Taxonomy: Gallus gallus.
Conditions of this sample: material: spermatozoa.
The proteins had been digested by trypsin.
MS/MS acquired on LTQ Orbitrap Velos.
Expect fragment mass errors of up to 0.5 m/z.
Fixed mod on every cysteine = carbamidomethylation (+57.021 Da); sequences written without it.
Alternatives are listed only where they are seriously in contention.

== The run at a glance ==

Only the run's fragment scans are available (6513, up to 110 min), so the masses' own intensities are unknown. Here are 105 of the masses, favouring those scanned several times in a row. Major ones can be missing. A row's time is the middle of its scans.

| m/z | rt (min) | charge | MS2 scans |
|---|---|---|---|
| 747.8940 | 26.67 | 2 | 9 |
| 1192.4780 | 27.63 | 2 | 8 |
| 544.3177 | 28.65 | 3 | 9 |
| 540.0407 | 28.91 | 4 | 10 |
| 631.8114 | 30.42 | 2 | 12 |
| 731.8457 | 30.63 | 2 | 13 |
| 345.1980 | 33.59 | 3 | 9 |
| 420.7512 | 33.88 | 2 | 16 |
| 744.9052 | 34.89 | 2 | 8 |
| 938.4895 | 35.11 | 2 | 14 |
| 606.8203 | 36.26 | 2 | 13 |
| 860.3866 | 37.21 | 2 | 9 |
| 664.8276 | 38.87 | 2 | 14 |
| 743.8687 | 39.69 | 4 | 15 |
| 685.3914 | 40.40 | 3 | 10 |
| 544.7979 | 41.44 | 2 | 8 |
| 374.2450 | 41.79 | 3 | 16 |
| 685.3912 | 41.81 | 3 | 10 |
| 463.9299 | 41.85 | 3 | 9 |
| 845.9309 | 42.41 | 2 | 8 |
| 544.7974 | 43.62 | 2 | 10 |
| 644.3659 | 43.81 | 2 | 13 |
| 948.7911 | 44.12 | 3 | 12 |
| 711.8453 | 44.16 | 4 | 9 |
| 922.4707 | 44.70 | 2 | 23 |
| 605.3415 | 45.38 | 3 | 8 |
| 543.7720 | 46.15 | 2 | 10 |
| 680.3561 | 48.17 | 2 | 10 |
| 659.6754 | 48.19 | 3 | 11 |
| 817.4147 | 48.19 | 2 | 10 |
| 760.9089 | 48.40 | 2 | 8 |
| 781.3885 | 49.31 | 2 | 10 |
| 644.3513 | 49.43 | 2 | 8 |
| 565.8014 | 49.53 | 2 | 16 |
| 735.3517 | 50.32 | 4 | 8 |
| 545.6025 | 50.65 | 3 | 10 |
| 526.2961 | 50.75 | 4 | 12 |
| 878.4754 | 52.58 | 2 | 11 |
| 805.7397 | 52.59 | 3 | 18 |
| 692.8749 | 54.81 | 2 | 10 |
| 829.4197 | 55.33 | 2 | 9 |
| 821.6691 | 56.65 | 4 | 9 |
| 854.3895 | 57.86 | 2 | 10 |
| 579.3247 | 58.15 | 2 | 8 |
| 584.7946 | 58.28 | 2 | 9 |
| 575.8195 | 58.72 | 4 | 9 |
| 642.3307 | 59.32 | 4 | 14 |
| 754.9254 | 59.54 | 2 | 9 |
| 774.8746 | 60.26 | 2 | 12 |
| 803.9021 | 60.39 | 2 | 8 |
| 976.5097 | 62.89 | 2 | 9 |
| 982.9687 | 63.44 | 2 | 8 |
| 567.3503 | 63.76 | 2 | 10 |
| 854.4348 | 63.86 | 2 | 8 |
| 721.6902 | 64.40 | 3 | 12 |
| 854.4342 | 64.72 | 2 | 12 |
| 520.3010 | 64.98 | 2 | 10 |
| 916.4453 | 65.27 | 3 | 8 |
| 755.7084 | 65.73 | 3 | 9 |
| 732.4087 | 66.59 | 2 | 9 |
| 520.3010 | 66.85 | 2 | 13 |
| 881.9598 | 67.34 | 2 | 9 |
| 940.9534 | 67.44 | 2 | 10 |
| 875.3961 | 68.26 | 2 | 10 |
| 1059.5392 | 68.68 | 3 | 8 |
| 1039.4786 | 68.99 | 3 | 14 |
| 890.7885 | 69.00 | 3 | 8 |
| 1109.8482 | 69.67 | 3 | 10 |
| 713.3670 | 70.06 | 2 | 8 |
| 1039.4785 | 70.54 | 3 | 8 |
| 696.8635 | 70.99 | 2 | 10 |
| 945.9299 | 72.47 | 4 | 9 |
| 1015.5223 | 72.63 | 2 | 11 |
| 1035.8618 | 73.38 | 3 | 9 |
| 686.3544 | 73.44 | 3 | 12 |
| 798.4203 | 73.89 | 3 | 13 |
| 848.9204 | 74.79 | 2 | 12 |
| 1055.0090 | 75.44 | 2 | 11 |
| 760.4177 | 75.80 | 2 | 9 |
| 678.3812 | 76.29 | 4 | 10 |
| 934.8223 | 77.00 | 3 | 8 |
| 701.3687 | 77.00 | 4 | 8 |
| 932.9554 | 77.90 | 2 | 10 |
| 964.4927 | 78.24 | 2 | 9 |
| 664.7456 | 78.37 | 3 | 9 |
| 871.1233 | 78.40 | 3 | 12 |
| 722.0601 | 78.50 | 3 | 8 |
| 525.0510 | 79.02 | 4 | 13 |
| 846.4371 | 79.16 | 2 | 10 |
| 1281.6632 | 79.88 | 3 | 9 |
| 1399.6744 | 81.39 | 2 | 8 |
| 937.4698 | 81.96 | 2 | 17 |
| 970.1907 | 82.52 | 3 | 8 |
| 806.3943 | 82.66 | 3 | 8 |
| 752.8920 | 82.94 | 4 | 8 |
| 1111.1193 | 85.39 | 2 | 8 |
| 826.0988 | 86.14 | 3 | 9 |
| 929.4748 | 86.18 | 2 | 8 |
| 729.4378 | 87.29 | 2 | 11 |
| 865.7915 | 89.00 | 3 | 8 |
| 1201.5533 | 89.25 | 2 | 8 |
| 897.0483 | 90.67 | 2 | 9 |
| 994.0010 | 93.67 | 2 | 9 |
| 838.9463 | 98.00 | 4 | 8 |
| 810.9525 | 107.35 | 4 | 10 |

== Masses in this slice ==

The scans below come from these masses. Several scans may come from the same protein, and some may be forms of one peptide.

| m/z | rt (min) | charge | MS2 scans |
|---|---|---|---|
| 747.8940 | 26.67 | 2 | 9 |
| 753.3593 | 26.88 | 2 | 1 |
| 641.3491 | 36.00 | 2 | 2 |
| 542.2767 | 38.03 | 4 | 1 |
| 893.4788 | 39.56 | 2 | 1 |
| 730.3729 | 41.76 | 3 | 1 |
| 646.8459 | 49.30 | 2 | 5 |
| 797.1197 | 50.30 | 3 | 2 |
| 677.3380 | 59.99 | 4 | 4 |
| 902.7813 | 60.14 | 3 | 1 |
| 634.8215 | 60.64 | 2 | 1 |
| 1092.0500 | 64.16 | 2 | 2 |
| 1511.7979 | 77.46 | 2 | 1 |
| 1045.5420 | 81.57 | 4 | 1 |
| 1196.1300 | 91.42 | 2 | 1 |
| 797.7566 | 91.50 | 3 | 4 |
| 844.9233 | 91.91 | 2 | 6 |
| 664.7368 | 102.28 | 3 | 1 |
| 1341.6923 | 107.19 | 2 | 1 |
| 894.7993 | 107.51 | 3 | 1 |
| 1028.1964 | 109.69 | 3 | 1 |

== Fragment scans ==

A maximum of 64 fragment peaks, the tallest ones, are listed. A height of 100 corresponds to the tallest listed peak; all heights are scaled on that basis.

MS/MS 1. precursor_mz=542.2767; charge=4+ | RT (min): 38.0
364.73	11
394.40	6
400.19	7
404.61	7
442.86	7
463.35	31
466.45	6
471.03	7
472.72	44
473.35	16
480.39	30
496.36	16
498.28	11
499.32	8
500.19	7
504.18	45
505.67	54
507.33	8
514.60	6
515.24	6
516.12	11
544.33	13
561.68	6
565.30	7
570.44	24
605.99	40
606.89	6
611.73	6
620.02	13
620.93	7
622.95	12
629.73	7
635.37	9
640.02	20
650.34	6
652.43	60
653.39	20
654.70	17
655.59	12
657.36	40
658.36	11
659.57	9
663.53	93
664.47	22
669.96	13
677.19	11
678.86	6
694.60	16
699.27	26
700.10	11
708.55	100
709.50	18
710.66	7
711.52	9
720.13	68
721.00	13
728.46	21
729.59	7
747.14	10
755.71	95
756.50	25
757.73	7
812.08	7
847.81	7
Possible identities:
1. HYTAAIALDAHNHVLYSNR [0.99]
From: Stress-induced-phosphoprotein 1 (STIP1, A0A8V0X7X7)
Fragment ions: 652.43 = y5, 570.44 = y9++, 605.99 = y10++, 663.53 = y11++, 720.13 = y12++, 755.71 = y13++, 504.18 = y13+++, 812.08 = y14++, 473.35 = b4, 544.33 = b5, 657.36 = b6, 728.46 = b7, 364.73 = b7++, 640.02 = b12++, 708.55 = b13++, 472.72 = b13+++, 635.37 = y5-NH3, 505.67 = b14+++ or b10-H2O++, 653.39 = y5 isotope, 658.36 = b6 isotope, 729.59 = b7 isotope

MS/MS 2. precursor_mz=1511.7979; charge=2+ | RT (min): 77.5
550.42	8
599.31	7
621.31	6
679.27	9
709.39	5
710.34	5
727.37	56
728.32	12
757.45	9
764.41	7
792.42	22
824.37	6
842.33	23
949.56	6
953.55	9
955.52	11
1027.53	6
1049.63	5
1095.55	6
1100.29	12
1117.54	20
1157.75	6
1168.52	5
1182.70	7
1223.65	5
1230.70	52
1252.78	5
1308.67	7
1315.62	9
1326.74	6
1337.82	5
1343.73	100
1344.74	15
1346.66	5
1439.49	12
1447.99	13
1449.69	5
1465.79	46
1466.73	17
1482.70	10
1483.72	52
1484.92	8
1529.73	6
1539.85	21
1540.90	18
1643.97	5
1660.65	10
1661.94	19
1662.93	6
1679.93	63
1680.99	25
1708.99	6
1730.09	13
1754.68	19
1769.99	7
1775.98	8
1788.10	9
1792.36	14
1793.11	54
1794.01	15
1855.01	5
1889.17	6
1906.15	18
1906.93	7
Possible identities:
1. HIADLAGNPEVILPVPAFNVINGGSHAGNK picked at isotope +1 [0.90]
From: Alpha-enolase (ENO1, P51913)
Fragment ions: 727.37 = y8, 1482.70 = y15, 550.42 = b5, 621.31 = b6, 792.42 = b8, 1117.54 = b11, 1230.70 = b12, 1343.73 = b13, 1539.85 = b15, 1855.01 = b18, 709.39 = y8-H2O, 710.34 = y8-NH3, 824.37 = y9-NH3, 1465.79 = y15-NH3, 1661.94 = y17-NH3, 1326.74 = b13-NH3, 764.41 = a8, 1679.93 = a17, 728.32 = y8 isotope, 1344.74 = b13 isotope, 1466.73 = y15-NH3 isotope, 1540.90 = b15 isotope, 1662.93 = y17-NH3 isotope

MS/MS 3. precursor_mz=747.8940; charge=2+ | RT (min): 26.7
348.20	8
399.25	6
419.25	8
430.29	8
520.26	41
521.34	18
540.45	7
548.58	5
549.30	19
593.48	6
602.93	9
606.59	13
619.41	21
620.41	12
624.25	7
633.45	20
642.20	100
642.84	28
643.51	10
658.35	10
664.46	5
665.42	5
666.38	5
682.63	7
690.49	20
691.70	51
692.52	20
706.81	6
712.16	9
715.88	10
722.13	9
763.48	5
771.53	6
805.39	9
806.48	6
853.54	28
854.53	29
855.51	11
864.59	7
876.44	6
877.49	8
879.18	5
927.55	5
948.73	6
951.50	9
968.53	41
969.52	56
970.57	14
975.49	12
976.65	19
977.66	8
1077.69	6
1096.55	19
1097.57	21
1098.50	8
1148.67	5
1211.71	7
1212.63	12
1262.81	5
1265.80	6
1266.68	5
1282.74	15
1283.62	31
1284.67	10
Possible identities:
1. IVADKDYAVTANSK [0.99]
From: L-lactate dehydrogenase B chain (LDHB, P00337)
Fragment ions: 348.20 = y3, 419.25 = y4, 520.26 = y5, 619.41 = y6, 690.49 = y7, 853.54 = y8, 968.53 = y9, 1096.55 = y10, 1211.71 = y11, 606.59 = y11++, 1282.74 = y12, 691.70 = y13++, 399.25 = b4, 805.39 = b7, 876.44 = b8, 975.49 = b9, 951.50 = y9-NH3, 1265.80 = y12-NH3, 624.25 = b6-H2O, 642.20 = b6 or y12++, 521.34 = y5 isotope, 806.48 = b7 isotope, 1266.68 = y12-NH3 isotope

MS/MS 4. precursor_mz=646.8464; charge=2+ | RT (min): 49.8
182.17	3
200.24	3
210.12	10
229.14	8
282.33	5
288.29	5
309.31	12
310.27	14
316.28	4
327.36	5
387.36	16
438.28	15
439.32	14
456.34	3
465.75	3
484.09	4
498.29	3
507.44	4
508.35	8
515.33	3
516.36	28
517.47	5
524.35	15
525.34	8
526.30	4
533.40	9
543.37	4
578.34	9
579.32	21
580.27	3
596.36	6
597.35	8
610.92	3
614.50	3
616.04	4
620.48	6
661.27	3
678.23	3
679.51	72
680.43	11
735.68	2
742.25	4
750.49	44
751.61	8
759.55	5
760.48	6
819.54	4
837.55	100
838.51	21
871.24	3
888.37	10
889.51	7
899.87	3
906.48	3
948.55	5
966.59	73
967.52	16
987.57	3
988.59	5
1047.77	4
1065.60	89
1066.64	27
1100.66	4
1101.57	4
Possible identities:
1. QVVESAYEVIR [0.99]
From: L-lactate dehydrogenase B chain (LDHB, P00337)
Fragment ions: 288.29 = y2, 387.36 = y3, 516.36 = y4, 679.51 = y5, 750.49 = y6, 837.55 = y7, 966.59 = y8, 1065.60 = y9, 533.40 = y9++, 327.36 = b3, 456.34 = b4, 543.37 = b5, 614.50 = b6, 906.48 = b8, 498.29 = y4-H2O, 819.54 = y7-H2O, 948.55 = y8-H2O, 524.35 = y9-H2O++, 210.12 = b2-H2O, 309.31 = b3-H2O, 310.27 = b3-NH3, 438.28 = b4-H2O, 596.36 = b6-H2O, 597.35 = b6-NH3, 759.55 = b7-H2O, 760.48 = b7-NH3, 987.57 = b9-H2O, 988.59 = b9-NH3, 1100.66 = b10-H2O, 200.24 = a2, 515.33 = a5, 517.47 = y4 isotope, 680.43 = y5 isotope, 751.61 = y6 isotope, 838.51 = y7 isotope, 967.52 = y8 isotope, 1066.64 = y9 isotope

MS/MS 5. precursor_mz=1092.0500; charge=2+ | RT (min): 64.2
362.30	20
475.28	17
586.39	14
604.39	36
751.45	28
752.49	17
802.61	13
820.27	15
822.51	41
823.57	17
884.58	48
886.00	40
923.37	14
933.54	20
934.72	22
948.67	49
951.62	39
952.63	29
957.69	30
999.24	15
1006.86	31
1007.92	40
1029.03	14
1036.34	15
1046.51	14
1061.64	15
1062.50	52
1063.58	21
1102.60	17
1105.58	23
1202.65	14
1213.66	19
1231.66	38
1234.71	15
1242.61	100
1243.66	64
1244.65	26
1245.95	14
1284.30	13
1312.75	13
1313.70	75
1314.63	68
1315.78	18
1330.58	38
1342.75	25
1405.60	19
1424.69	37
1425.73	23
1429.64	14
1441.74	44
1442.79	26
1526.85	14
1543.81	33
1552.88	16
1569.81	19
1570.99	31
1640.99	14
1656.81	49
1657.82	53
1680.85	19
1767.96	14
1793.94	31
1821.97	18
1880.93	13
Possible identities:
1. GIVEQSQQAYQEAFEISKK [0.99]
From: 14-3-3 protein zeta (YWHAZ, Q5ZKC9)
Fragment ions: 362.30 = y3, 475.28 = y4, 604.39 = y5, 751.45 = y6, 822.51 = y7, 951.62 = y8, 1242.61 = y10, 1313.70 = y11, 1441.74 = y12, 1569.81 = y13, 1656.81 = y14, 957.69 = y16++, 1006.86 = y17++, 1821.97 = b16, 933.54 = y8-H2O, 1061.64 = y9-H2O, 1424.69 = y12-NH3, 1552.88 = y13-NH3, 1767.96 = y15-NH3, 1680.85 = a15, 1880.93 = a17, 586.39 = y5-H2O or a6, 752.49 = y6 isotope, 823.57 = y7 isotope, 952.63 = y8 isotope, 1243.66 = y10 isotope, 1314.63 = y11 isotope, 1425.73 = y12-NH3 isotope, 1442.79 = y12 isotope, 1657.82 = y14 isotope

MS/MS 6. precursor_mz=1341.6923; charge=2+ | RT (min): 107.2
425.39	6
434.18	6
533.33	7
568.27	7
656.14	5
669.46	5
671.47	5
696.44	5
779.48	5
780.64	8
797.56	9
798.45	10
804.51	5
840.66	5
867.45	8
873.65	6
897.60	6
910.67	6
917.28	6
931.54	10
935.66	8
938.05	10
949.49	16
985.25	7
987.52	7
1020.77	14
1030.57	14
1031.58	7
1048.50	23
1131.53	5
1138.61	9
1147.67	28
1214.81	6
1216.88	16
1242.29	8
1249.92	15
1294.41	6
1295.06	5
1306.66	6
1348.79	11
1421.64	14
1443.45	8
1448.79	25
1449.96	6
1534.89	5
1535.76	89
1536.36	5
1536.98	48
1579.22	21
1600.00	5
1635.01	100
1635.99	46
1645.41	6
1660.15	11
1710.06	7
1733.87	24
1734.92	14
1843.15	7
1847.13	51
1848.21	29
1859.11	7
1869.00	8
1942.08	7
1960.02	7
Possible identities:
1. YSPNCTILVVSNPVDILTYVTWK [0.99]
From: L-lactate dehydrogenase B chain (LDHB, P00337)
Fragment ions: 533.33 = y4, 696.44 = y5, 797.56 = y6, 910.67 = y7, 1138.61 = y9, 1448.79 = y12, 1535.76 = y13, 1635.01 = y14, 1733.87 = y15, 867.45 = y15++, 1847.13 = y16, 1960.02 = y17, 1216.88 = y21++, 949.49 = b8, 1048.50 = b9, 1147.67 = b10, 1348.79 = b12, 1660.15 = b15, 779.48 = y6-H2O, 1942.08 = y17-H2O, 931.54 = b8-H2O, 1030.57 = b9-H2O, 1869.00 = b17-NH3, 1020.77 = a9, 1449.96 = y12 isotope, 1635.99 = y14 isotope, 1734.92 = y15 isotope, 1848.21 = y16 isotope

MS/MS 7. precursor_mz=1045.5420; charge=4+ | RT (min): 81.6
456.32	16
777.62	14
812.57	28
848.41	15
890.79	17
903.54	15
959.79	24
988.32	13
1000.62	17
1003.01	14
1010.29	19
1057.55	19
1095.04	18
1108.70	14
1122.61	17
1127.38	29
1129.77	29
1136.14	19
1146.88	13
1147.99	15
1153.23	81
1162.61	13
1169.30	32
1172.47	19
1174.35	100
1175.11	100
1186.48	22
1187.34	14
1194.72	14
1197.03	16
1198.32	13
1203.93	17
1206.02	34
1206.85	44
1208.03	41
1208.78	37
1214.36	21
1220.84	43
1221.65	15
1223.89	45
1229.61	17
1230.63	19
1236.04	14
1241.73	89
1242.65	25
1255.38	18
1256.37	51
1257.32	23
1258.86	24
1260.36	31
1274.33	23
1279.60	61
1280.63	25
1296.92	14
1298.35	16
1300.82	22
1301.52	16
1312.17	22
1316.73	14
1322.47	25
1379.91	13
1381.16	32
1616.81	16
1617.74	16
Possible identities:
1. (ac)-GFAVLLFRFVQPARSVTNVVYFVCSPAFM(ox)VAASENVK [0.50]
From: Twinfilin-1 (TWF1, A0A8V0X7L4), if the peptide is right
Fragment ions: 1279.60 = y12, 1175.11 = y21++, 1255.38 = y33+++, 1122.61 = b20++, 1274.33 = b34+++, 1312.17 = b35+++ or y35+++, 1280.63 = y12 isotope

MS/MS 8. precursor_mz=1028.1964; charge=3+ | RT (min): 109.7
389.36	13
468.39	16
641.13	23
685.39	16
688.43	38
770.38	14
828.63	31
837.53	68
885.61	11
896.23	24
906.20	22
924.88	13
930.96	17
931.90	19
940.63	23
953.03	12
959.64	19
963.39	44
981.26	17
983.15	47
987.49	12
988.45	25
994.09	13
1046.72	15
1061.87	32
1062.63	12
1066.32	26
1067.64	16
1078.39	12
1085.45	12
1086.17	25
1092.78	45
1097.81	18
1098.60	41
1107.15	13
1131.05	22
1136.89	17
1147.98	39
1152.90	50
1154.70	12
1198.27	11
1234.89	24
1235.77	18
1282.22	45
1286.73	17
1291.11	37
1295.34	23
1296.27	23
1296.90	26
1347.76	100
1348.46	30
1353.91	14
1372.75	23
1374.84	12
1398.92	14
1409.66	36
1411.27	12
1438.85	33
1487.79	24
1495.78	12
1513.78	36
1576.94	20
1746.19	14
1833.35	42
Possible identities:
1. GTYGIENDVFLSLPCVLSASGLTSVINQK [0.90]
From: L-lactate dehydrogenase B chain (LDHB, P00337)
Fragment ions: 389.36 = y3, 688.43 = y6, 959.64 = y9, 1046.72 = y10, 1576.94 = y15, 837.53 = y16++, 994.09 = y19++, 1067.64 = y20++, 1296.27 = y24++, 1513.78 = y28++, 1409.66 = b13, 1147.98 = b22++, 1198.27 = b23++, 1291.11 = b25++, 1347.76 = b26++, 1078.39 = b10-H2O, 930.96 = b17-H2O++, 1282.22 = b25-H2O++

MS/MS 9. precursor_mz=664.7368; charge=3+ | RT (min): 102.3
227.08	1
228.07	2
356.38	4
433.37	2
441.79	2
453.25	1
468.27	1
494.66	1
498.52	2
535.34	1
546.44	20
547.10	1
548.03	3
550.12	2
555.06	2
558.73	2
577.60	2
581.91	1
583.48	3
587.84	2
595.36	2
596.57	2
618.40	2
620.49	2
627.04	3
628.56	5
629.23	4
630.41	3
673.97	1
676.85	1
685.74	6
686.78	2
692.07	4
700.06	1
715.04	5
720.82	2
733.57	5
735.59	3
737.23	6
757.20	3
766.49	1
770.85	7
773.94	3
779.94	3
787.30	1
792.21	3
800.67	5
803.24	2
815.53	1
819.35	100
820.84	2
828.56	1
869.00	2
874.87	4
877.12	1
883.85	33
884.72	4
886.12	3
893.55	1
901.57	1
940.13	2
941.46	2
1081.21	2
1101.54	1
Possible identities:
1. ILEPGLNFLIPLLDRIR [0.99]
From: Stomatin-like protein 2, mitochondrial (STOML2, A0A8V0YBI3)
Fragment ions: 498.52 = y8++, 555.06 = y9++, 628.56 = y10++, 685.74 = y11++, 770.85 = y13++, 819.35 = y14++, 883.85 = y15++, 940.13 = y16++, 356.38 = b3

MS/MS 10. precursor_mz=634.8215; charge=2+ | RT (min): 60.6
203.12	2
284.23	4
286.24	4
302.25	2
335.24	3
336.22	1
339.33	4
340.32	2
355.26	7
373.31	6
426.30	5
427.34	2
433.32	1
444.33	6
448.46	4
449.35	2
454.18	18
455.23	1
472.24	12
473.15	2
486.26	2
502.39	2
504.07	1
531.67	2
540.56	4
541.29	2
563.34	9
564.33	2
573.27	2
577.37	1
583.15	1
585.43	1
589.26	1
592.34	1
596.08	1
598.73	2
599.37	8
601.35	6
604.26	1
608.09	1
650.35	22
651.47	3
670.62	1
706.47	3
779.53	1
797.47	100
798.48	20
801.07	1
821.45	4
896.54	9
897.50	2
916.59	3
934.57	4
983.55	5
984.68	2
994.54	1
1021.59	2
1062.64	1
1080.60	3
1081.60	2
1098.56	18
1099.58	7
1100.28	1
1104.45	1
Possible identities:
1. AVDSVFSDLSTK [0.99]
From: Receptor expression-enhancing protein (REEP6, A0A8V1ABZ7)
Fragment ions: 335.24 = y3, 448.46 = y4, 563.34 = y5, 650.35 = y6, 797.47 = y7, 896.54 = y8, 983.55 = y9, 1098.56 = y10, 599.37 = y11++, 286.24 = b3, 373.31 = b4, 472.24 = b5, 706.47 = b7, 821.45 = b8, 934.57 = b9, 1021.59 = b10, 1080.60 = y10-H2O, 355.26 = b4-H2O, 454.18 = b5-H2O, 601.35 = b6-H2O, 916.59 = b9-H2O, 444.33 = a5, 455.23 = b5-H2O isotope, 473.15 = b5 isotope, 564.33 = y5 isotope, 651.47 = y6 isotope, 798.48 = y7 isotope, 897.50 = y8 isotope, 984.68 = y9 isotope, 1099.58 = y10 isotope

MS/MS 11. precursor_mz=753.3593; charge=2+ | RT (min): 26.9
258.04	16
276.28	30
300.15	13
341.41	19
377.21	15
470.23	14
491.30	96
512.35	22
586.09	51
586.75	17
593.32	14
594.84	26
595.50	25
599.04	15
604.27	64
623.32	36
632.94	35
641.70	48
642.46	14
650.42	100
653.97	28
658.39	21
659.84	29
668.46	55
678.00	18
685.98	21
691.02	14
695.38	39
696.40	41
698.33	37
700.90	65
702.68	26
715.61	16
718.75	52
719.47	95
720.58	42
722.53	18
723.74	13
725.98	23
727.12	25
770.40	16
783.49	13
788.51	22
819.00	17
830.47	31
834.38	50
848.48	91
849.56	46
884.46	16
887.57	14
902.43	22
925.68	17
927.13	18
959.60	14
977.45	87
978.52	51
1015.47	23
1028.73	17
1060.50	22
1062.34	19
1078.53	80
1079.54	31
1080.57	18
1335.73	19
Possible identities:
1. VAEQTEEDINTTR [0.99]
From: Dynein axonemal heavy chain 1 (DNAH1, A0A8V1A4F4)
Fragment ions: 276.28 = y2, 377.21 = y3, 491.30 = y4, 719.47 = y6, 848.48 = y7, 977.45 = y8, 1078.53 = y9, 1335.73 = y11, 668.46 = y11++, 300.15 = b3, 658.39 = b6, 902.43 = b8, 1015.47 = b9, 1060.50 = y9-H2O, 512.35 = b5-NH3, 770.40 = b7-NH3, 884.46 = b8-H2O, 604.27 = y5 or y10++, 720.58 = y6 isotope, 849.56 = y7 isotope, 978.52 = y8 isotope, 1079.54 = y9 isotope

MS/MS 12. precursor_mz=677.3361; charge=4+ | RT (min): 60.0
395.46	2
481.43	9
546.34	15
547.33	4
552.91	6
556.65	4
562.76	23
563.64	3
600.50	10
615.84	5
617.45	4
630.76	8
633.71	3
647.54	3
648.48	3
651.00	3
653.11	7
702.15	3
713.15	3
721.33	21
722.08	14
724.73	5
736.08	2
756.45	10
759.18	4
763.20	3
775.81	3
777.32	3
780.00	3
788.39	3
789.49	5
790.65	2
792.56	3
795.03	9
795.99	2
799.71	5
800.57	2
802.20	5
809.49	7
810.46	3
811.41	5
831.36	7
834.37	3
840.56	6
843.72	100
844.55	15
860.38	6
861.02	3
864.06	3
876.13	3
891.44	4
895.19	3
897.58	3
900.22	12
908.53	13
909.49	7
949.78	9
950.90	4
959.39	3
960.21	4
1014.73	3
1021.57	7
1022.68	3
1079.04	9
Possible identities:
1. KFFQEEVLPFHAEWEKDGQVSR [0.99]
From: Long-chain specific acyl-CoA dehydrogenase, mitochondrial (RCJMB04_19o8, Q5ZJ93)
Fragment ions: 546.34 = y5, 789.49 = y7, 481.43 = y12+++, 795.03 = y13++, 843.72 = y14++, 562.76 = y14+++, 900.22 = y15++, 600.50 = y15+++, 949.78 = y16++, 809.49 = b6, 908.53 = b7, 1021.57 = b8, 721.33 = y12++ or b17+++, 547.33 = y5 isotope, 790.65 = y7 isotope, 810.46 = b6 isotope, 909.49 = b7 isotope, 1022.68 = b8 isotope

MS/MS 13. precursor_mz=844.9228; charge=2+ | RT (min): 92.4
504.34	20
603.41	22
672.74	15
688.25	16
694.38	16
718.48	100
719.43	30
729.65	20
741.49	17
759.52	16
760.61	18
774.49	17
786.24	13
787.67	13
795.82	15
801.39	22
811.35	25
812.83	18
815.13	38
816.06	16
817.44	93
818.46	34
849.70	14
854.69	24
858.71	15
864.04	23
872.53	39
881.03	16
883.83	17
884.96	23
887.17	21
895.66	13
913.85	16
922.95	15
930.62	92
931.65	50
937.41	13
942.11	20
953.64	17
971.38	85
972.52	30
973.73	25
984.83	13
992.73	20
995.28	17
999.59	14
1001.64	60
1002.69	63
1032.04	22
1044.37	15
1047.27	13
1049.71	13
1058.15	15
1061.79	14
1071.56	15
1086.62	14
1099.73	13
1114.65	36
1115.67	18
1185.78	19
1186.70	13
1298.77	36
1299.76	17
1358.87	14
Possible identities:
1. GLCDELALVDVLEDK [0.99]
From: L-lactate dehydrogenase B chain (LDHB, P00337)
Fragment ions: 504.34 = y4, 603.41 = y5, 718.48 = y6, 817.44 = y7, 930.62 = y8, 1001.64 = y9, 1114.65 = y10, 1358.87 = y12, 688.25 = b6, 759.52 = b7, 872.53 = b8, 1086.62 = b10, 1185.78 = b11, 1298.77 = b12, 741.49 = b7-H2O, 953.64 = b9-H2O, 719.43 = y6 isotope, 818.46 = y7 isotope, 931.65 = y8 isotope, 1115.67 = y10 isotope, 1186.70 = b11 isotope, 1299.76 = b12 isotope

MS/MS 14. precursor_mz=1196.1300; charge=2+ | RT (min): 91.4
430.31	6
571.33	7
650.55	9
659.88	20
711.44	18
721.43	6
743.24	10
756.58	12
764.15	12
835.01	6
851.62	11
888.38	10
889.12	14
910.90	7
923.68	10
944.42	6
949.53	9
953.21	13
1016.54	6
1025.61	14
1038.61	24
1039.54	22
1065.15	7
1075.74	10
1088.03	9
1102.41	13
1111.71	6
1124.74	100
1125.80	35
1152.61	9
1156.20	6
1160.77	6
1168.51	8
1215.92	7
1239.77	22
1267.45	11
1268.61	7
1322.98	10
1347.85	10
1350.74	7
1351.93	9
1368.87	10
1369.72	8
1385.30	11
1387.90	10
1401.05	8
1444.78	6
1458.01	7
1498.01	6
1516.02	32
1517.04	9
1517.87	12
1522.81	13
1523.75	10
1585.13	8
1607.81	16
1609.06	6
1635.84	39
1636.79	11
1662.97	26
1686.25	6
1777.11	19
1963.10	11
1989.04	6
Possible identities:
1. AQDTAELFFEDVRLPASALLGK [0.99]
From: Long-chain specific acyl-CoA dehydrogenase, mitochondrial (RCJMB04_19o8, Q5ZJ93)
Fragment ions: 430.31 = y4, 756.58 = y8, 1025.61 = y10, 1124.74 = y11, 1239.77 = y12, 1368.87 = y13, 1516.02 = y14, 1662.97 = y15, 953.21 = y17++, 1160.77 = y21++, 1152.61 = b10, 1267.45 = b11, 1522.81 = b13, 1635.84 = b14, 571.33 = y6-NH3, 851.62 = y9-H2O, 1350.74 = y13-H2O, 1498.01 = y14-H2O, 711.44 = b7-H2O, 1607.81 = a14, 1125.80 = y11 isotope, 1268.61 = b11 isotope, 1369.72 = y13 isotope, 1517.04 = y14 isotope, 1523.75 = b13 isotope, 1636.79 = b14 isotope

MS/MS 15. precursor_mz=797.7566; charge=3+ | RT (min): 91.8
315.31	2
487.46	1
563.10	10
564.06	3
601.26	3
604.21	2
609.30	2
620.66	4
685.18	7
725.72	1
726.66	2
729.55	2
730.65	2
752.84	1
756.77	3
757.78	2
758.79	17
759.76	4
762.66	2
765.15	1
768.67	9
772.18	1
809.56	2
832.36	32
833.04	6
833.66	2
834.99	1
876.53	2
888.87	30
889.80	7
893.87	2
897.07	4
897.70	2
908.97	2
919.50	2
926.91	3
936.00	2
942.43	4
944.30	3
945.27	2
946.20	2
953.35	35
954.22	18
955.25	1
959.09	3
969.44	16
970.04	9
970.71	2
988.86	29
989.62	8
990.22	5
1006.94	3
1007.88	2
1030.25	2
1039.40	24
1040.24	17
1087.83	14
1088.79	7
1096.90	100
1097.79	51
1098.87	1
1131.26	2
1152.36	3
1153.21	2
Possible identities:
1. AQDTAELFFEDVRLPASALLGK [0.99]
From: Long-chain specific acyl-CoA dehydrogenase, mitochondrial (RCJMB04_19o8, Q5ZJ93)
Fragment ions: 563.10 = y11++, 620.66 = y12++, 685.18 = y13++, 758.79 = y14++, 832.36 = y15++, 888.87 = y16++, 953.35 = y17++, 988.86 = y18++, 1039.40 = y19++, 1096.90 = y20++, 1087.83 = y20-H2O++

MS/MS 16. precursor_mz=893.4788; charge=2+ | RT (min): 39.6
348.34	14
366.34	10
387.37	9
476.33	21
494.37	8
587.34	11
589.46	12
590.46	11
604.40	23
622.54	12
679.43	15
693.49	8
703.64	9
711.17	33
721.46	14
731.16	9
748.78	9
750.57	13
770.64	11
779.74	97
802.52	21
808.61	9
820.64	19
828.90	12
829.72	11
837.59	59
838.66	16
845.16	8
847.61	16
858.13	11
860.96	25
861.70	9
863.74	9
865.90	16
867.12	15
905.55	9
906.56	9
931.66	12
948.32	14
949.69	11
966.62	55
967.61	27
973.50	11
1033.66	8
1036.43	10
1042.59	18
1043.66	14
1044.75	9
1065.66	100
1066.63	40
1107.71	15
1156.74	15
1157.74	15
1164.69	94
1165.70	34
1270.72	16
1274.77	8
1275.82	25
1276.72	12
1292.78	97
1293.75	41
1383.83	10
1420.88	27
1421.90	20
Compared with scan 4, the neutral mass is about 493.26 Da heavier. Recurring here: scan 4's y3, y5, y6, y7, y8 and y9. Moved by the same mass, divided by the ion's charge: scan 4's b3 to 820.64 (b7 here), b4 to 949.69 (b8 here), b6 to 1107.71 (b10 here), y9++ to 779.74 (y13++ here).
Possible identities:
1. EVHKQVVESAYEVIR [0.99]
From: L-lactate dehydrogenase B chain (LDHB, P00337)
Fragment ions: 387.37 = y3, 679.43 = y5, 750.57 = y6, 837.59 = y7, 966.62 = y8, 1065.66 = y9, 1164.69 = y10, 1292.78 = y11, 1420.88 = y12, 711.17 = y12++, 779.74 = y13++, 366.34 = b3, 494.37 = b4, 622.54 = b5, 721.46 = b6, 820.64 = b7, 949.69 = b8, 1107.71 = b10, 1270.72 = b11, 1274.77 = y11-H2O, 348.34 = b3-H2O, 476.33 = b4-H2O, 604.40 = b5-H2O, 802.52 = b7-H2O, 931.66 = b8-H2O, 693.49 = a6, 838.66 = y7 isotope, 967.61 = y8 isotope, 1066.63 = y9 isotope, 1165.70 = y10 isotope, 1293.75 = y11 isotope, 1421.90 = y12 isotope

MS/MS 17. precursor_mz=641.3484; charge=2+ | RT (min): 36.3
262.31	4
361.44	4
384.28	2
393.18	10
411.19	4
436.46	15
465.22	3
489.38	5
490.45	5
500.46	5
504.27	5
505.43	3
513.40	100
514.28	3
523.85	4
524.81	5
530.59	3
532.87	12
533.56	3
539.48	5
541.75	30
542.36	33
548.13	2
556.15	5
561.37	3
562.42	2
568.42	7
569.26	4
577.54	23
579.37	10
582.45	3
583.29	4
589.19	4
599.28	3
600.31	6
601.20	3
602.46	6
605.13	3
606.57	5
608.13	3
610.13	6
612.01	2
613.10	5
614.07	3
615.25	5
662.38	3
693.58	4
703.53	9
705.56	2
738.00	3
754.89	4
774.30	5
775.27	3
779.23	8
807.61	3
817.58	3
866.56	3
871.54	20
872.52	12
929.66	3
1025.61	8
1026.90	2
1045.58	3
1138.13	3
Possible identities:
1. GAAGPGPATIQVSR [0.99]
From: palmitoyl-CoA hydrolase (ACOT7, A0A8V0Z2X9)
Fragment ions: 262.31 = y2, 361.44 = y3, 489.38 = y4, 602.46 = y5, 703.53 = y6, 871.54 = y8, 436.46 = y8++, 1025.61 = y10, 513.40 = y10++, 541.75 = y11++, 577.54 = y12++, 411.19 = b6, 579.37 = b8, 532.87 = y11-H2O++, 393.18 = b6-H2O, 561.37 = b8-H2O, 662.38 = b9-H2O, 872.52 = y8 isotope

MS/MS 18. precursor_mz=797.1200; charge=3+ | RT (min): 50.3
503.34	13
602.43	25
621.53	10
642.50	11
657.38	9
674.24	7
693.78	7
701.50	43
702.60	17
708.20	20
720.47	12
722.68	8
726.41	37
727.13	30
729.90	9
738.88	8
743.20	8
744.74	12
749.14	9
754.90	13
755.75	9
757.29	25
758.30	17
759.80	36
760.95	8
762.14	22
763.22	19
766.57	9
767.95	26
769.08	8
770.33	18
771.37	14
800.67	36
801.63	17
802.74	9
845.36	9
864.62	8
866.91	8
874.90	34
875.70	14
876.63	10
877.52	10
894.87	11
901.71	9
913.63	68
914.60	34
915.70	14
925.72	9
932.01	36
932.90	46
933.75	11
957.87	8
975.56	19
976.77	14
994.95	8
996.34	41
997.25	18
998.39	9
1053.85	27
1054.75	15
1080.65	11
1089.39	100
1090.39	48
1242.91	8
Relative to scan 3, the neutral mass is about 894.56 Da heavier. Recurring here: that scan's b9. Moved by the same mass, divided by the ion's charge: scan 3's y3 to 1242.91 (y12 here), y11++ to 1053.85 (y20++ here).
Possible identities:
1. IVADKDYAVTANSKIVVVTAGVR [0.99]
From: L-lactate dehydrogenase B chain (LDHB, P00337)
Fragment ions: 503.34 = y5, 602.43 = y6, 701.50 = y7, 800.67 = y8, 913.63 = y9, 1242.91 = y12, 708.20 = y14++, 874.90 = y17++, 932.01 = y18++, 996.34 = y19++, 1053.85 = y20++, 1089.39 = y21++, 726.41 = y21+++, 759.80 = y22+++, 642.50 = b6, 975.56 = b9, 738.88 = b14++, 845.36 = b16++, 894.87 = b17++, 994.95 = b19++, 729.90 = b14-H2O++, 702.60 = y7 isotope, 801.63 = y8 isotope, 914.60 = y9 isotope

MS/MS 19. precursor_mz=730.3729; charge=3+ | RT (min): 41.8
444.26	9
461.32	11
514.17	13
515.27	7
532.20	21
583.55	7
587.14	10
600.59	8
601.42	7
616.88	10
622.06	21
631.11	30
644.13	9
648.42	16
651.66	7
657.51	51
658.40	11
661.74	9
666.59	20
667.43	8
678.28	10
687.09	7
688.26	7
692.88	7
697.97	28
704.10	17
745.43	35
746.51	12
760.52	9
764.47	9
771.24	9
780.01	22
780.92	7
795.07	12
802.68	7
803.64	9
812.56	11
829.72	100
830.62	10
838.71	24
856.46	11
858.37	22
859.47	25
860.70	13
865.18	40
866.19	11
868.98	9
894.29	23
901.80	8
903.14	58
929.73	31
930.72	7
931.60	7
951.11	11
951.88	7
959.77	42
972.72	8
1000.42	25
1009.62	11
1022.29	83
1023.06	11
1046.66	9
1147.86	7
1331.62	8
Possible identities:
1. ATVLESEGTRESAINVAEGQK [0.99]
From: Stomatin-like protein 2, mitochondrial (STOML2, A0A8V0YBI3)
Fragment ions: 461.32 = y4, 532.20 = y5, 745.43 = y7, 858.37 = y8, 651.66 = y12++, 795.07 = y15++, 838.71 = y16++, 903.14 = y17++, 959.77 = y18++, 587.14 = b11++, 1331.62 = b13, 666.59 = b13++, 780.01 = b15++, 829.72 = b16++, 865.18 = b17++, 1022.29 = b20++, 692.88 = y13-H2O++, 657.51 = b13-H2O++, 631.11 = y6 or b12++, 929.73 = b18++ or y9, 746.51 = y7 isotope

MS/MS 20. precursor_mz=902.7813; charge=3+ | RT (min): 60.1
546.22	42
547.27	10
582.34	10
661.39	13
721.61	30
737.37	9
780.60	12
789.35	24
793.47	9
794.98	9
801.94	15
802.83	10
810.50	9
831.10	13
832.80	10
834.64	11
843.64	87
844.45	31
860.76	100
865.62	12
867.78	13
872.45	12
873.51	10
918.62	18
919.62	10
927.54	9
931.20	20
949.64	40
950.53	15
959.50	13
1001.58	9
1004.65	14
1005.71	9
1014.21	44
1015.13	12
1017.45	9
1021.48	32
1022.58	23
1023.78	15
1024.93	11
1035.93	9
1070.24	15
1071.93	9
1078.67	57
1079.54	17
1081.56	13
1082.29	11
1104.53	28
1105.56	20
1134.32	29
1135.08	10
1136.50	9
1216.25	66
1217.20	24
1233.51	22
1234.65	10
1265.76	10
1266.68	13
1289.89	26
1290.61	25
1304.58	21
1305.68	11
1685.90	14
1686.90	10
The same neutral mass as scan 12, in a different charge state and at about the same time. The peaks in common include scan 12's b8, y5, y7, y13++, y14++ and y16++.
Possible identities:
1. KFFQEEVLPFHAEWEKDGQVSR [0.99]
From: Long-chain specific acyl-CoA dehydrogenase, mitochondrial (RCJMB04_19o8, Q5ZJ93)
Fragment ions: 546.22 = y5, 661.39 = y6, 789.35 = y7, 1104.53 = y9, 1233.51 = y10, 1304.58 = y11, 721.61 = y12++, 794.98 = y13++, 1685.90 = y14, 843.64 = y14++, 949.64 = y16++, 1014.21 = y17++, 1078.67 = y18++, 1216.25 = y20++, 1289.89 = y21++, 1021.48 = b8, 737.37 = b12++, 801.94 = b13++, 959.50 = b15++, 1266.68 = b21++, 1071.93 = b17-H2O++, 547.27 = y5 isotope, 1022.58 = b8 isotope, 1105.56 = y9 isotope, 1234.65 = y10 isotope, 1305.68 = y11 isotope, 1686.90 = y14 isotope

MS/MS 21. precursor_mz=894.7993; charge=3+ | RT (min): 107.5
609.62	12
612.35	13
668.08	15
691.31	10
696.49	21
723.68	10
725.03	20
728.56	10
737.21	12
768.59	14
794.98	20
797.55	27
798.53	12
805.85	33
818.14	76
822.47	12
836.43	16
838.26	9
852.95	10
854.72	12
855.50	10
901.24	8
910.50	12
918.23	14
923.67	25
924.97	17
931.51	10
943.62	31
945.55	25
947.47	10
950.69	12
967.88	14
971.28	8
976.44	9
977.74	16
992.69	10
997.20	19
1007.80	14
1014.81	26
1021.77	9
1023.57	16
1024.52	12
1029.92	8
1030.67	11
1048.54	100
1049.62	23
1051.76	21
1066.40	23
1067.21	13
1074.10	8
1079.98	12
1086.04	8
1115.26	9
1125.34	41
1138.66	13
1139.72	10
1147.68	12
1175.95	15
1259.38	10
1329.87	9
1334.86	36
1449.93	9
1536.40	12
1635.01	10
Same neutral mass as scan 6, in a different charge state and at about the same time. Recurring here: scan 6's b9, b10, y5, y6, y7, y9 and y14.
Possible identities:
1. YSPNCTILVVSNPVDILTYVTWK [0.99]
From: L-lactate dehydrogenase B chain (LDHB, P00337)
Fragment ions: 696.49 = y5, 797.55 = y6, 910.50 = y7, 1023.57 = y8, 1138.66 = y9, 1334.86 = y11, 668.08 = y11++, 725.03 = y12++, 768.59 = y13++, 1635.01 = y14, 818.14 = y14++, 836.43 = b7, 1048.54 = b9, 1147.68 = b10, 723.68 = b13++, 943.62 = b17++, 1125.34 = b20++, 1175.95 = b21++, 931.51 = b8-H2O, 798.53 = y6 isotope, 1024.52 = y8 isotope, 1049.62 = b9 isotope, 1139.72 = y9 isotope

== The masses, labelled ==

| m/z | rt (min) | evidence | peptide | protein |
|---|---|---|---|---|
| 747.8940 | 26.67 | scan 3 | IVADKDYAVTANSK | LDHB |
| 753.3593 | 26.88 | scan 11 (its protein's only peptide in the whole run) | VAEQTEEDINTTR | DNAH1 (rests on one peptide) |
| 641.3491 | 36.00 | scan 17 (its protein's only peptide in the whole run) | GAAGPGPATIQVSR | ACOT7 (rests on one peptide) |
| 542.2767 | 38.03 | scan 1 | HYTAAIALDAHNHVLYSNR | STIP1 |
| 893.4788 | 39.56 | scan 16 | EVHKQVVESAYEVIR | LDHB |
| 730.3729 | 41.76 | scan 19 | ATVLESEGTRESAINVAEGQK | STOML2 |
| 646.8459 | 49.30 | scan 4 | QVVESAYEVIR | LDHB |
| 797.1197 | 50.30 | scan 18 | IVADKDYAVTANSKIVVVTAGVR | LDHB |
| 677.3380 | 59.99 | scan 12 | KFFQEEVLPFHAEWEKDGQVSR | Long-chain specific acyl-CoA dehydrogenase, mitochondrial (Q5ZJ93) |
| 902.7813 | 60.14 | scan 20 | KFFQEEVLPFHAEWEKDGQVSR | Long-chain specific acyl-CoA dehydrogenase, mitochondrial (Q5ZJ93) |
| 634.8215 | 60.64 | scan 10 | AVDSVFSDLSTK | REEP6 |
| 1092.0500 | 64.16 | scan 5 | GIVEQSQQAYQEAFEISKK | YWHAZ |
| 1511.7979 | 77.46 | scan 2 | HIADLAGNPEVILPVPAFNVINGGSHAGNK picked at isotope +1 | ENO1 |
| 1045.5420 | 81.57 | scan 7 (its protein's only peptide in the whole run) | (ac)-GFAVLLFRFVQPARSVTNVVYFVCSPAFM(ox)VAASENVK (only a guess) | TWF1, if the peptide is right (rests on one peptide) |
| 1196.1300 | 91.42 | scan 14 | AQDTAELFFEDVRLPASALLGK | Long-chain specific acyl-CoA dehydrogenase, mitochondrial (Q5ZJ93) |
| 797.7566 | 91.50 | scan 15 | AQDTAELFFEDVRLPASALLGK | Long-chain specific acyl-CoA dehydrogenase, mitochondrial (Q5ZJ93) |
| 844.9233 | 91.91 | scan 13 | GLCDELALVDVLEDK | LDHB |
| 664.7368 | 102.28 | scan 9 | ILEPGLNFLIPLLDRIR | STOML2 |
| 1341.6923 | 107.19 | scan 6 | YSPNCTILVVSNPVDILTYVTWK | LDHB |
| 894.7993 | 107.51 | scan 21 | YSPNCTILVVSNPVDILTYVTWK | LDHB |
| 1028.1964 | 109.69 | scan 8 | GTYGIENDVFLSLPCVLSASGLTSVINQK | LDHB |

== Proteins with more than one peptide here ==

- Scans 3, 4, 6, 8, 13, 16, 18 and 21: 7 peptides of L-lactate dehydrogenase B chain (LDHB, P00337). These scans cover residues 43-57, 77-99, 127-149, 229-243 and 279-307 of its 333 residues.
- Scans 9 and 19: 2 peptides of Stomatin-like protein 2, mitochondrial (STOML2, A0A8V0YBI3). These scans cover residues 63-79 and 207-227 of its 359 residues.
- Scans 12, 14, 15 and 20: 2 peptides of Long-chain specific acyl-CoA dehydrogenase, mitochondrial (RCJMB04_19o8, Q5ZJ93). These scans cover residues 67-88 and 256-277 of its 431 residues.